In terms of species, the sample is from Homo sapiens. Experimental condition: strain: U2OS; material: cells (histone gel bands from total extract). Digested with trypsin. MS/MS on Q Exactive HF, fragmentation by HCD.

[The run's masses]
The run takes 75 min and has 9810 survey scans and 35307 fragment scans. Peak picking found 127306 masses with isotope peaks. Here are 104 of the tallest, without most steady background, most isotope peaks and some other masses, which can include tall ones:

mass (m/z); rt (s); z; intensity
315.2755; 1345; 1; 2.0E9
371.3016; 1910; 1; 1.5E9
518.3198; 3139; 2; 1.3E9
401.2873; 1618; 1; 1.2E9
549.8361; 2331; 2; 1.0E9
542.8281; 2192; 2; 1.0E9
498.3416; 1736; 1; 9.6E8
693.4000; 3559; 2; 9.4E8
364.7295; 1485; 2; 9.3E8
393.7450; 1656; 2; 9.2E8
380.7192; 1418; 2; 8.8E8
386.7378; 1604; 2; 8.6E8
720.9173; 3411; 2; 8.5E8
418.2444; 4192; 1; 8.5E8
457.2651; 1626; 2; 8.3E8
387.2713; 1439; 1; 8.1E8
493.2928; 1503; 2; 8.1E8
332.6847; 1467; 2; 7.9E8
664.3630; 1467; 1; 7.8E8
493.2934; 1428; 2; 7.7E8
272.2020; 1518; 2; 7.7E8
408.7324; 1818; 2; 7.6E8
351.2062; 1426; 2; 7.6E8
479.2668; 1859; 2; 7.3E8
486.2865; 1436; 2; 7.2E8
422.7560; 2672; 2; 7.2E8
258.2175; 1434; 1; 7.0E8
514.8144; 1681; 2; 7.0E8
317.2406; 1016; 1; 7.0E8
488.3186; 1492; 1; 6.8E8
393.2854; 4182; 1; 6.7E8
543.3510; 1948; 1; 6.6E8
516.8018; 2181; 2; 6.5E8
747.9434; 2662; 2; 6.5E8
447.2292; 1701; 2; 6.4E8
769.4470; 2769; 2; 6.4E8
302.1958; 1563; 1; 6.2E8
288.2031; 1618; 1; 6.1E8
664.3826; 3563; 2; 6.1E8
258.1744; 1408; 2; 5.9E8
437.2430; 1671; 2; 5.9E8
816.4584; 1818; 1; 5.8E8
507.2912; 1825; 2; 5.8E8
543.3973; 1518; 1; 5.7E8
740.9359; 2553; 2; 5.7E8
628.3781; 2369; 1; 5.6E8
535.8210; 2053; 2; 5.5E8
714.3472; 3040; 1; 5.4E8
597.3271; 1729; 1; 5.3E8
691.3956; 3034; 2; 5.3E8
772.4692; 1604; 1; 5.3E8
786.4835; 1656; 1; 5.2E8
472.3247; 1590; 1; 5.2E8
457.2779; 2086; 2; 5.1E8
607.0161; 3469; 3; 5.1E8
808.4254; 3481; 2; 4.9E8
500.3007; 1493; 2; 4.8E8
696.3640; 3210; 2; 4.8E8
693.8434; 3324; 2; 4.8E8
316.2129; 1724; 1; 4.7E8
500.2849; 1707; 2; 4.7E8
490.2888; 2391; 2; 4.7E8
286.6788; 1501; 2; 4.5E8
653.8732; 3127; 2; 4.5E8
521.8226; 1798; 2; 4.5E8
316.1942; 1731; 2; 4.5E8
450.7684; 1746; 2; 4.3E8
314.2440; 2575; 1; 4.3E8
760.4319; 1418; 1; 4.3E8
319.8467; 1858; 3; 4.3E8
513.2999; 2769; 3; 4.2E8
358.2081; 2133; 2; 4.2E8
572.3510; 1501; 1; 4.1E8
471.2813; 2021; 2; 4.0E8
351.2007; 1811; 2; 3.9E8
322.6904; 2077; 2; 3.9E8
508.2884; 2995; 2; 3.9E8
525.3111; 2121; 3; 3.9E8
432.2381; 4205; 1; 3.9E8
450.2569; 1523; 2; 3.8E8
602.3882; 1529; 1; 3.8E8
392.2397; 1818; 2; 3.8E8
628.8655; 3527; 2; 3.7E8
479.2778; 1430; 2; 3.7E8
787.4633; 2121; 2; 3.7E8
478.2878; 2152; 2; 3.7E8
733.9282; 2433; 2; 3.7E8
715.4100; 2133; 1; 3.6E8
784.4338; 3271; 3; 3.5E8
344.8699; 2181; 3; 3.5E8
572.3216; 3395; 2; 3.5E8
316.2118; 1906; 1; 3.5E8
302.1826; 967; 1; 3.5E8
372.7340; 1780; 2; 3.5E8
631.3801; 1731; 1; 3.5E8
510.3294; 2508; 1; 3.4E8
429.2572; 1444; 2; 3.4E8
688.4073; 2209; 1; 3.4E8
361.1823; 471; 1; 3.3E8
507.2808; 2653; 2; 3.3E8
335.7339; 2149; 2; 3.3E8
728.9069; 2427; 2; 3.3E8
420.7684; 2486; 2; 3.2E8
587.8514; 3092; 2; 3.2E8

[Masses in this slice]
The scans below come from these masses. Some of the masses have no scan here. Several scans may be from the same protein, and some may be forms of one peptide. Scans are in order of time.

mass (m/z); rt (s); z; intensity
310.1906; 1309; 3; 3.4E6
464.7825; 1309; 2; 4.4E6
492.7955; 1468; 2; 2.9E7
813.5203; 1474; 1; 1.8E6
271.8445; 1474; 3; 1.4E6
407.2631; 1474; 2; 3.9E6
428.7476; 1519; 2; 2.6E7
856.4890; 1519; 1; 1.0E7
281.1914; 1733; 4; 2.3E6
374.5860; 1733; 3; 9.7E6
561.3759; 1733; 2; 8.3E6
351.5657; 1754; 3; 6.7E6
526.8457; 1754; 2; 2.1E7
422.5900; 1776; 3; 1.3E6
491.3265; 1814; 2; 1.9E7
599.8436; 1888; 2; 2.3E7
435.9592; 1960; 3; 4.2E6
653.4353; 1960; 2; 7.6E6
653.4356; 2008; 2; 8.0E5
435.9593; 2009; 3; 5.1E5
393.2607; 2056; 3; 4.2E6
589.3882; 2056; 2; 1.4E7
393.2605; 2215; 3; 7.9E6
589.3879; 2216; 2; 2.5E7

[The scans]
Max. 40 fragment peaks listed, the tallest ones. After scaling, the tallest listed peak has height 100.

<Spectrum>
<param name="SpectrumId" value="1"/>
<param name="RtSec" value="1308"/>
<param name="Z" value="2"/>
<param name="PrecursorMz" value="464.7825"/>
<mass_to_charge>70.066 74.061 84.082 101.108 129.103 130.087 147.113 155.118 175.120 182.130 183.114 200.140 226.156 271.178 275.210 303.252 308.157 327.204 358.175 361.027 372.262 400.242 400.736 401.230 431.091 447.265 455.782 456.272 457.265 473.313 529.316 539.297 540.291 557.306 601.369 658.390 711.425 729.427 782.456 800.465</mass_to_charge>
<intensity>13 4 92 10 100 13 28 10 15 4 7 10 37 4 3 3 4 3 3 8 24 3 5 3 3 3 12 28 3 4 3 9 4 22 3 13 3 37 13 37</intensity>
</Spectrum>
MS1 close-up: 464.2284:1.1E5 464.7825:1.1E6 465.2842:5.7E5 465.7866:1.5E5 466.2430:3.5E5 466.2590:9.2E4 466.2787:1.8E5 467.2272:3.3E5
Fragment ions: 129.103 -> y1-H2O+, 84.082 -> Imm-K-NH3, 729.427 -> y8+, 226.156 -> int PK, 800.465 -> y9+, 147.113 -> y1+, 456.272 -> p-NH3++, 372.262 -> y3+, 557.306 -> b7+, 658.390 -> y7+, 130.087 -> y1-NH3+, 70.066 -> Imm-P, 782.456 -> b9+, 455.782 -> p-H2O++, 101.108 -> a1+, 200.140 -> b2+, 539.297 -> b7-H2O+, 183.114 -> b2-NH3+, 400.736 -> y9++, 182.130 -> b2-H2O+, 473.313 -> y4+, 271.178 -> b3+, 74.061 -> Imm-T, 275.210 -> y2+, 601.369 -> y6+, 327.204 -> int TPK
Candidate sequences:
  KAAGGATPKK [0.99]
Source protein: Histone H1.2 (H1-2, P16403)

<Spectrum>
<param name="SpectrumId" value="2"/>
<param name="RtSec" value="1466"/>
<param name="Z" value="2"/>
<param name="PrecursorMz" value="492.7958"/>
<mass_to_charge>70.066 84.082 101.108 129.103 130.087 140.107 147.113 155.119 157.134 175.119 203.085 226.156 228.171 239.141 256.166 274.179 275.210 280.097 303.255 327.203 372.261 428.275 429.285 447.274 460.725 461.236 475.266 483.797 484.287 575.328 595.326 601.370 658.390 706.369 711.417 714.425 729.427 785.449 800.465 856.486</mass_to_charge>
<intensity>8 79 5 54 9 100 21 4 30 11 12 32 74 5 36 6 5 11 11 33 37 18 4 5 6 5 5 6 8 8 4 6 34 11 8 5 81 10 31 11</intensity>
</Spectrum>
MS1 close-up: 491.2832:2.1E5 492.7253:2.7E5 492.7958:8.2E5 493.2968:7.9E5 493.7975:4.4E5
Against scan 1, this peptide measures about 56.03 Da heavier. The peaks in common include scan 1's y1+, y2+, y3+, y6+, y7+, y8+ and y9+. Moved by the same mass: that scan's b2+ to 256.166, b3+ to 327.203.
Fragment ions: 729.427 -> y8+, 84.082 -> Imm-K-NH3, 228.171 -> a2+, 129.103 -> y1-H2O+, 372.261 -> y3+, 256.166 -> b2+, 658.390 -> y7+, 327.203 -> b3+, 226.156 -> int PK, 800.465 -> y9+, 157.134 -> a1+, 147.113 -> y1+, 130.087 -> y1-NH3+, 70.066 -> Imm-P, 484.287 -> p-NH3++, 711.417 -> y8-H2O+, 601.370 -> y6+, 483.797 -> p-H2O++, 239.141 -> b2-NH3+, 101.108 -> Imm-K, 275.210 -> y2+, 595.326 -> b7-H2O+
Candidate sequences:
  K(prop)AAGGATPKK [0.85]
  none of these [0.15]
Source protein: Histone H1.2 (H1-2, P16403)

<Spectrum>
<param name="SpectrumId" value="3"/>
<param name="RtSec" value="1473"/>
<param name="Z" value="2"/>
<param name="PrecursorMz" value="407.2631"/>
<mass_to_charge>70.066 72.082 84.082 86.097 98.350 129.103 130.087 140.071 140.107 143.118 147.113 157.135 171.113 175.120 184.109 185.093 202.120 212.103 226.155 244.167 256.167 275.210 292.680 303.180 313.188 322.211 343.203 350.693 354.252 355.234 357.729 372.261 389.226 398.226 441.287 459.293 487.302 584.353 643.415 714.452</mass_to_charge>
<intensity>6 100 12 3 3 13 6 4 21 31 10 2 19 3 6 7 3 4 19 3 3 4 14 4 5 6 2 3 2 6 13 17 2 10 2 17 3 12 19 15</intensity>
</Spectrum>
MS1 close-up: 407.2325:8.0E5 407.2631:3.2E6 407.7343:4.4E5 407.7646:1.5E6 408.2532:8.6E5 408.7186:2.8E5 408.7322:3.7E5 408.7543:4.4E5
Fragment ions: 72.082 -> Imm-V, 143.118 -> a2+, 171.113 -> b2+, 643.415 -> y5+, 226.155 -> int PK, 459.293 -> y4+, 372.261 -> y3+, 714.452 -> y6+, 129.103 -> y1-H2O+, 357.729 -> y6++, 84.082 -> Imm-K-NH3, 147.113 -> y1+, 185.093 -> int SP, 355.234 -> b3+, 70.066 -> Imm-P, 322.211 -> y5++, 130.087 -> y1-NH3+, 313.188 -> int SPK, 275.210 -> y2+, 256.167 -> int AK(prop), 441.287 -> y4-H2O+, 354.252 -> y3-H2O+
Candidate sequences:
  VAK(prop)SPKK [0.90]
Source protein: Histone H1.2 (H1-2, P16403) (or a close relative)

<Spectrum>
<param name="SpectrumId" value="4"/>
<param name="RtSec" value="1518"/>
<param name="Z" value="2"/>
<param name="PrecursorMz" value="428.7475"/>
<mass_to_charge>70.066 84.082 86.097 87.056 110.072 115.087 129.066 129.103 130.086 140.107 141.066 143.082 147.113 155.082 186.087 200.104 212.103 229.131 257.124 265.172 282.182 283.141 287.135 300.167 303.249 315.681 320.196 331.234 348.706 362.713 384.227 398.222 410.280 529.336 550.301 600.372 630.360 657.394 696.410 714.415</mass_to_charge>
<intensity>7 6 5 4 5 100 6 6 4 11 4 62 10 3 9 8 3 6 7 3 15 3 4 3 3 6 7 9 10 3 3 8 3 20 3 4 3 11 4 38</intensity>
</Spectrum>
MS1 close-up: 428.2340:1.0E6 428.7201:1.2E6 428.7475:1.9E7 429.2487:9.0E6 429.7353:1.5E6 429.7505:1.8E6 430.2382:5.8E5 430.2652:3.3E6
Fragment ions: 115.087 -> a2+, 143.082 -> b2+, 714.415 -> y7+, 529.336 -> y4+, 282.182 -> int PK(prop), 657.394 -> y6+, 348.706 -> y7-H2O++, 147.113 -> y1+, 186.087 -> int AGG, 331.234 -> y2+, 200.104 -> b3+, 257.124 -> b4+, 320.196 -> y6-H2O++, 70.066 -> Imm-P, 84.082 -> Imm-K-NH3, 129.066 -> int AG, 229.131 -> a4+, 129.103 -> y1-H2O+, 600.372 -> y5+, 696.410 -> y7-H2O+, 287.135 -> int GGAT, 130.086 -> y1-NH3+, 410.280 -> y3-H2O+, 384.227 -> y8-H2O++, 265.172 -> y4++
Candidate sequences:
  AAGGATPK(prop)K [0.90]
Source protein: Histone H1.2 (H1-2, P16403)

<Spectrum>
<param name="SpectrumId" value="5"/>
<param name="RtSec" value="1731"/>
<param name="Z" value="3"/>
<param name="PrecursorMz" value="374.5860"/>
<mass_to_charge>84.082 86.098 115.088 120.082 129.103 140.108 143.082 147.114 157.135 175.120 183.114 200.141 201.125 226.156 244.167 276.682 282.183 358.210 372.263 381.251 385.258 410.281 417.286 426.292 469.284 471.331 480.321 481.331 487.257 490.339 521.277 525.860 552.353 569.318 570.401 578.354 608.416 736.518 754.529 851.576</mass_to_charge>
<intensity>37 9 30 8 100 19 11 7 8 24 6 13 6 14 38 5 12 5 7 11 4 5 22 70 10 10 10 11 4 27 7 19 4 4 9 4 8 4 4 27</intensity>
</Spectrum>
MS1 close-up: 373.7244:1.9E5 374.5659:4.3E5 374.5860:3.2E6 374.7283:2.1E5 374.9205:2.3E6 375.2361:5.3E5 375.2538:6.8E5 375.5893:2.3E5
Fragment ions: 129.103 -> y1-H2O+, 426.292 -> y7++, 244.167 -> y2+, 84.082 -> Imm-K-NH3, 115.088 -> a2+, 490.339 -> y8++, 851.576 -> y7+, 525.860 -> y9++, 226.156 -> y2-H2O+, 200.141 -> int AK, 282.183 -> int PK(prop), 381.251 -> int PK(prop)V, 143.082 -> b2+, 471.331 -> y4+, 480.321 -> int PK(prop)VV, 570.401 -> y5+, 608.416 -> int PK(prop)VVK, 372.263 -> y3+, 147.114 -> y1+, 276.682 -> b5++, 410.281 -> int KPK(prop), 552.353 -> b5+, 754.529 -> y6+
Candidate sequences:
  AAKPK(prop)VVKPK [0.90]
Source protein: Histone H1.2 (H1-2, P16403)

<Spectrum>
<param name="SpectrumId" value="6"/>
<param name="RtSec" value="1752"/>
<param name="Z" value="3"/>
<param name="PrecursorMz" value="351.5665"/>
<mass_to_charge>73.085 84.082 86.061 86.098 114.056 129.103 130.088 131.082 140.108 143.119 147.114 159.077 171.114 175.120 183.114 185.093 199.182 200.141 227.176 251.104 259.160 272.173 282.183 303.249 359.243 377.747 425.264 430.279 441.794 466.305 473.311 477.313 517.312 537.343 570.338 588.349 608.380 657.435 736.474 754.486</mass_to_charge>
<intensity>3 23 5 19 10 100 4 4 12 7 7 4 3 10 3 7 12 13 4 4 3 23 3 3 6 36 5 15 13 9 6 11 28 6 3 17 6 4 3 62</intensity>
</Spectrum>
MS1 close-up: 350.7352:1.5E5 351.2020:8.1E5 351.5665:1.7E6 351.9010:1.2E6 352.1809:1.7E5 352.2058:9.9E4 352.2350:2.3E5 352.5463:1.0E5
Fragment ions: 129.103 -> y1-H2O+, 754.486 -> y6+, 377.747 -> y6++, 84.082 -> Imm-K-NH3, 200.141 -> y2-H2O+, 441.794 -> y7++, 477.313 -> y8++, 466.305 -> int PK(prop)K(prop), 143.119 -> a2+, 147.114 -> y1+, 473.311 -> y4+, 537.343 -> int PK(prop)K(prop)A, 608.380 -> int PK(prop)K(prop)AA, 130.088 -> y1-NH3+, 657.435 -> y5+, 282.183 -> b3-NH3+, 171.114 -> b2+
Candidate sequences:
  VAKPK(prop)K(prop)AAK [0.85]
  none of these [0.15]
Source protein: Histone H1.2 (H1-2, P16403)

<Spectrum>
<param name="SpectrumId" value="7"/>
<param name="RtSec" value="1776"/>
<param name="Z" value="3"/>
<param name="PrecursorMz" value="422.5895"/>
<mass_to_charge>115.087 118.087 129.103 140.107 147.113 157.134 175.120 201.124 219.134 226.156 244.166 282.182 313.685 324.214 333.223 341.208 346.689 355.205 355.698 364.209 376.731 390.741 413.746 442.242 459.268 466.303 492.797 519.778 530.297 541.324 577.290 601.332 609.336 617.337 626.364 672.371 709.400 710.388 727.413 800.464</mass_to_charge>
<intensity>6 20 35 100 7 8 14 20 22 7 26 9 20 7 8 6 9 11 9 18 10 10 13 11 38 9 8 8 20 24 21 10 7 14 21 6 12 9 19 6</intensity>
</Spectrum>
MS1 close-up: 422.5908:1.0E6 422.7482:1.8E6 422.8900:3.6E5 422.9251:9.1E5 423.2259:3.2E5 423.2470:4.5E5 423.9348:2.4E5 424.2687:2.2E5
Fragment ions: 129.103 -> y1-H2O+, 244.166 -> y2+, 541.324 -> y11++, 530.297 -> y6+, 601.332 -> y7+, 282.182 -> b2+, 466.303 -> b3+, 157.134 -> a1+, 333.223 -> b5++, 492.797 -> y10++, 147.113 -> y1+, 226.156 -> y2-H2O+, 324.214 -> b5-H2O++, 672.371 -> y8+, 800.464 -> y9+
Candidate sequences:
  K(prop)PK(prop)KAAGGATPK [0.70]
  (prop)-KPK(prop)KAAGGATPK [0.20]
Source protein: Histone H1.2 (H1-2, P16403)

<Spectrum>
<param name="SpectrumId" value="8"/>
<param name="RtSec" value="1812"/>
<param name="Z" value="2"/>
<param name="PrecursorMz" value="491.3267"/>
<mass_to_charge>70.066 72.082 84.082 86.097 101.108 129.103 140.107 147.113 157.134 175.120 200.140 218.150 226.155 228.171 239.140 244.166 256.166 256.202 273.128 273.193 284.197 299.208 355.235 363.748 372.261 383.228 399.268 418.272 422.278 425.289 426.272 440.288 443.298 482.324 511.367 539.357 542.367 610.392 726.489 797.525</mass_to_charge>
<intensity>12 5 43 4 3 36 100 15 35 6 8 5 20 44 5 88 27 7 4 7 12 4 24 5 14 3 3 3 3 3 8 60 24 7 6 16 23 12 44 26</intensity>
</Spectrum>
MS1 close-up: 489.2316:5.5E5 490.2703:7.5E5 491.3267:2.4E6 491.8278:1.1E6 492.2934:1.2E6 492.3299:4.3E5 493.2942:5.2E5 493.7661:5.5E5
Fragment ions: 244.166 -> y2+, 440.288 -> b3+, 228.171 -> a2+, 726.489 -> y6+, 84.082 -> Imm-K-NH3, 129.103 -> y1-H2O+, 157.134 -> a1+, 256.166 -> b2+, 797.525 -> y7+, 443.298 -> y4+, 355.235 -> y3-NH3+, 542.367 -> y5+, 226.155 -> y2-H2O+, 539.357 -> b4+, 147.113 -> y1+, 372.261 -> y3+, 70.066 -> Imm-P, 610.392 -> b5+, 284.197 -> int K(prop)V, 200.140 -> int AK, 426.272 -> y4-NH3+, 256.202 -> int K(prop)V-CO, 482.324 -> p-H2O++, 363.748 -> y6++, 72.082 -> Imm-V, 239.140 -> b2-NH3+, 299.208 -> int VAK, 418.272 -> b7++, 399.268 -> y7++, 422.278 -> b3-H2O+, 101.108 -> Imm-K, 425.289 -> y4-H2O+
Candidate sequences:
  K(prop)AK(prop)VAKPK [0.65]
  (prop)-KAK(prop)VAKPK [0.25]
Source protein: Histone H1.2 (H1-2, P16403)

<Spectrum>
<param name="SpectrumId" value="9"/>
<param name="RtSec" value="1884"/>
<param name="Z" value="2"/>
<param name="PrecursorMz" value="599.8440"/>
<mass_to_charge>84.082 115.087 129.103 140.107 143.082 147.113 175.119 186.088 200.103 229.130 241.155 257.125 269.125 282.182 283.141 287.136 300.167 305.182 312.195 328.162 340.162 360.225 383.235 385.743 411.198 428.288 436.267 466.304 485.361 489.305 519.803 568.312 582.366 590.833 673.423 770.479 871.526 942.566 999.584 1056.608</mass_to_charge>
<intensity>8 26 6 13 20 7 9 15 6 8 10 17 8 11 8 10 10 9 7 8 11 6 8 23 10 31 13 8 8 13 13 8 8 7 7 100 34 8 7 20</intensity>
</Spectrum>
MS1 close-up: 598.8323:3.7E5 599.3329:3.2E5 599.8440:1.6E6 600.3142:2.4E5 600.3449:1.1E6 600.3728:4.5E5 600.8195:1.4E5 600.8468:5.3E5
Compared with scan 4, the neutral mass is about 342.19 Da heavier. The peaks in common include that scan's b2+, b3+, b4+ and y1+. Shifted by that mass, divided by the ion's charge: scan 4's y2+ to 673.423 (y5+ here), y4+ to 871.526 (y7+ here), y4++ to 436.267 (y7++ here), y5+ to 942.566 (y8+ here), y6+ to 999.584 (y9+ here).
Fragment ions: 770.479 -> y6+, 871.526 -> y7+, 115.087 -> a2+, 385.743 -> y6++, 143.082 -> b2+, 1056.608 -> y10+, 257.125 -> b4+, 186.088 -> int AGG, 519.803 -> y10-H2O++, 436.267 -> y7++, 489.305 -> y4+, 282.182 -> int PK(prop), 411.198 -> b6-H2O+, 287.136 -> int GGAT, 300.167 -> a5+, 305.182 -> y3+, 942.566 -> y8+, 466.304 -> int PK(prop)K(prop), 84.082 -> Imm-K-NH3, 229.130 -> a4+, 328.162 -> b5+, 147.113 -> y1+, 673.423 -> y5+, 999.584 -> y9+, 200.103 -> b3+, 129.103 -> y1-H2O+
Candidate sequences:
  AAGGATPK(prop)K(prop)SAK [0.90]
Source protein: Histone H1.2 (H1-2, P16403)

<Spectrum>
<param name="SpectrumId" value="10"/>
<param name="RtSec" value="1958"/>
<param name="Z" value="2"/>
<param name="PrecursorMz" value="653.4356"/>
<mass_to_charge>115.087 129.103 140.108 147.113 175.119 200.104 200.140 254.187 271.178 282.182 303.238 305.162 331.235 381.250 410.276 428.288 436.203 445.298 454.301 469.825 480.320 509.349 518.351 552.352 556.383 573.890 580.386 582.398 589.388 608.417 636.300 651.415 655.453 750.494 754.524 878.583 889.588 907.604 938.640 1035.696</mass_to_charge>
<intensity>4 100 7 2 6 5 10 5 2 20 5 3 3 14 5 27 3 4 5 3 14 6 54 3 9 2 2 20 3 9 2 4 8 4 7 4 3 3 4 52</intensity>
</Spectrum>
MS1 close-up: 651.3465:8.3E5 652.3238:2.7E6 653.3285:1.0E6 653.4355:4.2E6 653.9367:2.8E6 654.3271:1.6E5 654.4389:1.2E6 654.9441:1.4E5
Relative to scan 5, the neutral mass is about 184.12 Da heavier. Recurring here: scan 5's b5+ and y1+. Moved by the same mass: that scan's y2+ to 428.288 (y3+ here), y3+ to 556.383 (y4+ here), y4+ to 655.453 (y5+ here), y5+ to 754.524 (y6+ here), y6+ to 938.640 (y7+ here).
Fragment ions: 129.103 -> y1-H2O+, 518.351 -> y8++, 1035.696 -> y8+, 428.288 -> y3+, 582.398 -> y9++, 282.182 -> int PK(prop), 381.250 -> int PK(prop)V, 480.320 -> int PK(prop)VV, 200.140 -> int AK, 608.417 -> int PK(prop)VVK, 556.383 -> y4+, 655.453 -> y5+, 754.524 -> y6+, 509.349 -> int KPK(prop)V, 410.276 -> y3-H2O+, 254.187 -> int PK(prop)-CO, 938.640 -> y7+, 750.494 -> b7+, 115.087 -> a2+, 878.583 -> b8+, 651.415 -> b6+, 469.825 -> y7++, 552.352 -> b5+, 331.235 -> y2+, 271.178 -> b3+, 147.113 -> y1+, 580.386 -> b10++, 573.890 -> y9-NH3++
Candidate sequences:
  AAKPK(prop)VVKPK(prop)K [0.90]
Source protein: Histone H1.2 (H1-2, P16403)

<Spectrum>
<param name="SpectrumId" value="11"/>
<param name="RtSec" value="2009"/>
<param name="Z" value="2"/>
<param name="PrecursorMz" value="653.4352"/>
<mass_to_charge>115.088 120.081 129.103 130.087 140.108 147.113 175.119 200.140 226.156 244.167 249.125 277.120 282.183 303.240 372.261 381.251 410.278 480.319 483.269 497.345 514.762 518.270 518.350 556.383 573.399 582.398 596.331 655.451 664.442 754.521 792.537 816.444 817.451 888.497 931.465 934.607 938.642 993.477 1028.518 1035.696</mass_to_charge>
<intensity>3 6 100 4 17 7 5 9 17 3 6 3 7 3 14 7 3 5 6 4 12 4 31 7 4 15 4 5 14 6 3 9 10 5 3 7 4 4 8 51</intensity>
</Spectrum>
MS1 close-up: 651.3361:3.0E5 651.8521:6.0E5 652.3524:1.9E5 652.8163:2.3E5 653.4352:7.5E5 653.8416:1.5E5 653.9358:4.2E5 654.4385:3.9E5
Same precursor as scan 10. A modification may sit on another residue here, which would move the fragments between the two sites. Shared peaks include that scan's y1+, y4+, y5+, y6+, y7+, y8+, y8++ and y9++.
Fragment ions: 129.103 -> y1-H2O+, 1035.696 -> y8+, 518.350 -> y8++, 582.398 -> y9++, 372.261 -> y3+, 664.442 -> int PK(prop)VVK(prop), 556.383 -> y4+, 381.251 -> int PK(prop)V, 934.607 -> b8+, 147.113 -> y1+, 754.521 -> y6+, 480.319 -> int PK(prop)VV, 655.451 -> y5+, 130.087 -> y1-NH3+, 938.642 -> y7+, 115.088 -> a2+, 410.278 -> int KPK(prop)
Candidate sequences:
  AAKPK(prop)VVK(prop)PKK [0.90]
Source protein: Histone H1.2 (H1-2, P16403)

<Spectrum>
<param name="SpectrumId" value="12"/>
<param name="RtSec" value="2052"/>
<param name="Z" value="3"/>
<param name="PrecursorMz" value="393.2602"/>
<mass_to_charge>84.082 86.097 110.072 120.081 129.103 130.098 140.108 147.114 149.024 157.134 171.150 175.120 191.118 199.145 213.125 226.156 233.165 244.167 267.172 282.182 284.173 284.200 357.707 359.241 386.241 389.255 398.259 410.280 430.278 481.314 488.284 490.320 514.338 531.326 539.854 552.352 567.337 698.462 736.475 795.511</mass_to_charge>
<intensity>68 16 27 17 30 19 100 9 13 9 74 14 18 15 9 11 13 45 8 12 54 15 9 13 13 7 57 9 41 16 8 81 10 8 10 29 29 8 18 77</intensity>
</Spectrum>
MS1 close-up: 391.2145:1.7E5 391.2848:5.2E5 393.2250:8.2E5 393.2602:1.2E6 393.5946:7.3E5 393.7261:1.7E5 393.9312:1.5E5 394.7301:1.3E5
Fragment ions: 490.320 -> y8++, 795.511 -> y7+, 171.150 -> a2+, 84.082 -> Imm-K-NH3, 398.259 -> y7++, 244.167 -> y2+, 129.103 -> y1-H2O+, 552.352 -> int PK(prop)KAA, 481.314 -> int PK(prop)KA, 199.145 -> b2+, 386.241 -> y4+, 226.156 -> y2-H2O+, 539.854 -> y9++, 514.338 -> y5+, 147.114 -> y1+, 410.280 -> int PK(prop)K, 698.462 -> y6+
Candidate sequences:
  VVK(prop)PK(prop)KAAPK [0.85]
  none of these [0.15]
Source protein: Histone H1.2 (H1-2, P16403)

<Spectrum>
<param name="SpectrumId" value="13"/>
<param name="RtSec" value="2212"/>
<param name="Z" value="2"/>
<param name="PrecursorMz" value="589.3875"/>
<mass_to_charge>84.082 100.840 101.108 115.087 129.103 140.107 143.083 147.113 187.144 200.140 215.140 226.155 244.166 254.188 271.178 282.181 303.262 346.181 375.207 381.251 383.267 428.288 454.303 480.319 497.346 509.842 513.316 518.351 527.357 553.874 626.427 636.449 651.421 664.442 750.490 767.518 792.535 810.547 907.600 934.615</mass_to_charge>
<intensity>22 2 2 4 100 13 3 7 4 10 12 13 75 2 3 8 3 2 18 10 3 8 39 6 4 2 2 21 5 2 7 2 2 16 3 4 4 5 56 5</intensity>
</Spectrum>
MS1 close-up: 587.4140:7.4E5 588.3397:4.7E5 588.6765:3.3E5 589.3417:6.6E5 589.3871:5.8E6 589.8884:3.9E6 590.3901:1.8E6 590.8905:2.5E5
Against scan 5, this peptide measures about 56.02 Da heavier. Shared peaks include that scan's b2+, y1+ and y2+. Shifted by that mass: that scan's y3+ to 428.288, y4+ to 527.357, y5+ to 626.427, y6+ to 810.547, y7+ to 907.600.
Fragment ions: 129.103 -> y1-H2O+, 244.166 -> y2+, 907.600 -> y7+, 454.303 -> y7++, 84.082 -> Imm-K-NH3, 518.351 -> y8++, 664.442 -> int PK(prop)VVK(prop), 226.155 -> y2-H2O+, 200.140 -> int AK, 381.251 -> int PK(prop)V, 428.288 -> y3+, 282.181 -> int PK(prop), 147.113 -> y1+, 626.427 -> y5+, 480.319 -> int PK(prop)VV, 527.357 -> y4+, 934.615 -> b8+, 810.547 -> y6+, 115.087 -> a2+, 750.490 -> b7+, 143.083 -> b2+, 271.178 -> b3+, 383.267 -> int K(prop)VV, 553.874 -> y9++, 509.842 -> y8-NH3++, 651.421 -> b6+, 254.188 -> int PK(prop)-CO, 101.108 -> Imm-K
Candidate sequences:
  AAKPK(prop)VVK(prop)PK [0.90]
Source protein: Histone H1.2 (H1-2, P16403)

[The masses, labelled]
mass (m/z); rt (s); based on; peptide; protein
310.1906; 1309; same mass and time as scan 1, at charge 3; KAAGGATPKK; H1-2
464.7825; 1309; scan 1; KAAGGATPKK; H1-2
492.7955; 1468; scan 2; K(prop)AAGGATPKK; H1-2
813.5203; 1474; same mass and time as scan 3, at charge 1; VAK(prop)SPKK; H1-2 (or a close relative)
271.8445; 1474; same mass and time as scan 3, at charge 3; VAK(prop)SPKK; H1-2 (or a close relative)
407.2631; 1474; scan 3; VAK(prop)SPKK; H1-2 (or a close relative)
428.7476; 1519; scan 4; AAGGATPK(prop)K; H1-2
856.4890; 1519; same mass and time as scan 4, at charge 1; AAGGATPK(prop)K; H1-2
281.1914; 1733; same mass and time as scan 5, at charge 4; AAKPK(prop)VVKPK; H1-2
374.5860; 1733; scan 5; AAKPK(prop)VVKPK; H1-2
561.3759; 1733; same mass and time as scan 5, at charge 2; AAKPK(prop)VVKPK; H1-2
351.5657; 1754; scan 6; VAKPK(prop)K(prop)AAK; H1-2
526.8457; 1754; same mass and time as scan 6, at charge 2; VAKPK(prop)K(prop)AAK; H1-2
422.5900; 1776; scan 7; K(prop)PK(prop)KAAGGATPK (site uncertain); H1-2
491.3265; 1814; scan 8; K(prop)AK(prop)VAKPK (site uncertain); H1-2
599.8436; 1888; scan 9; AAGGATPK(prop)K(prop)SAK; H1-2
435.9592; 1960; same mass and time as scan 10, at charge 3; AAKPK(prop)VVKPK(prop)K; H1-2
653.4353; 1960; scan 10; AAKPK(prop)VVKPK(prop)K; H1-2
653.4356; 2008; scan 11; AAKPK(prop)VVK(prop)PKK; H1-2
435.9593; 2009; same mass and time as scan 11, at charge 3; AAKPK(prop)VVK(prop)PKK; H1-2
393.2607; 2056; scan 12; VVK(prop)PK(prop)KAAPK; H1-2
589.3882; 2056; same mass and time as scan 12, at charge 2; VVK(prop)PK(prop)KAAPK; H1-2
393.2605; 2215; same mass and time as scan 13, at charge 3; AAKPK(prop)VVK(prop)PK; H1-2
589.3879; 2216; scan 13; AAKPK(prop)VVK(prop)PK; H1-2

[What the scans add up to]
- Scans 1, 2, 3, 4, 5, 6, 7, 8, 9, 10, 11, 12 and 13: 10 peptides of Histone H1.2 (H1-2, P16403). These scans cover residues 137-152, 170-187 and 197-211 of its 213 residues. 1 of the peptides could also come from a close relative.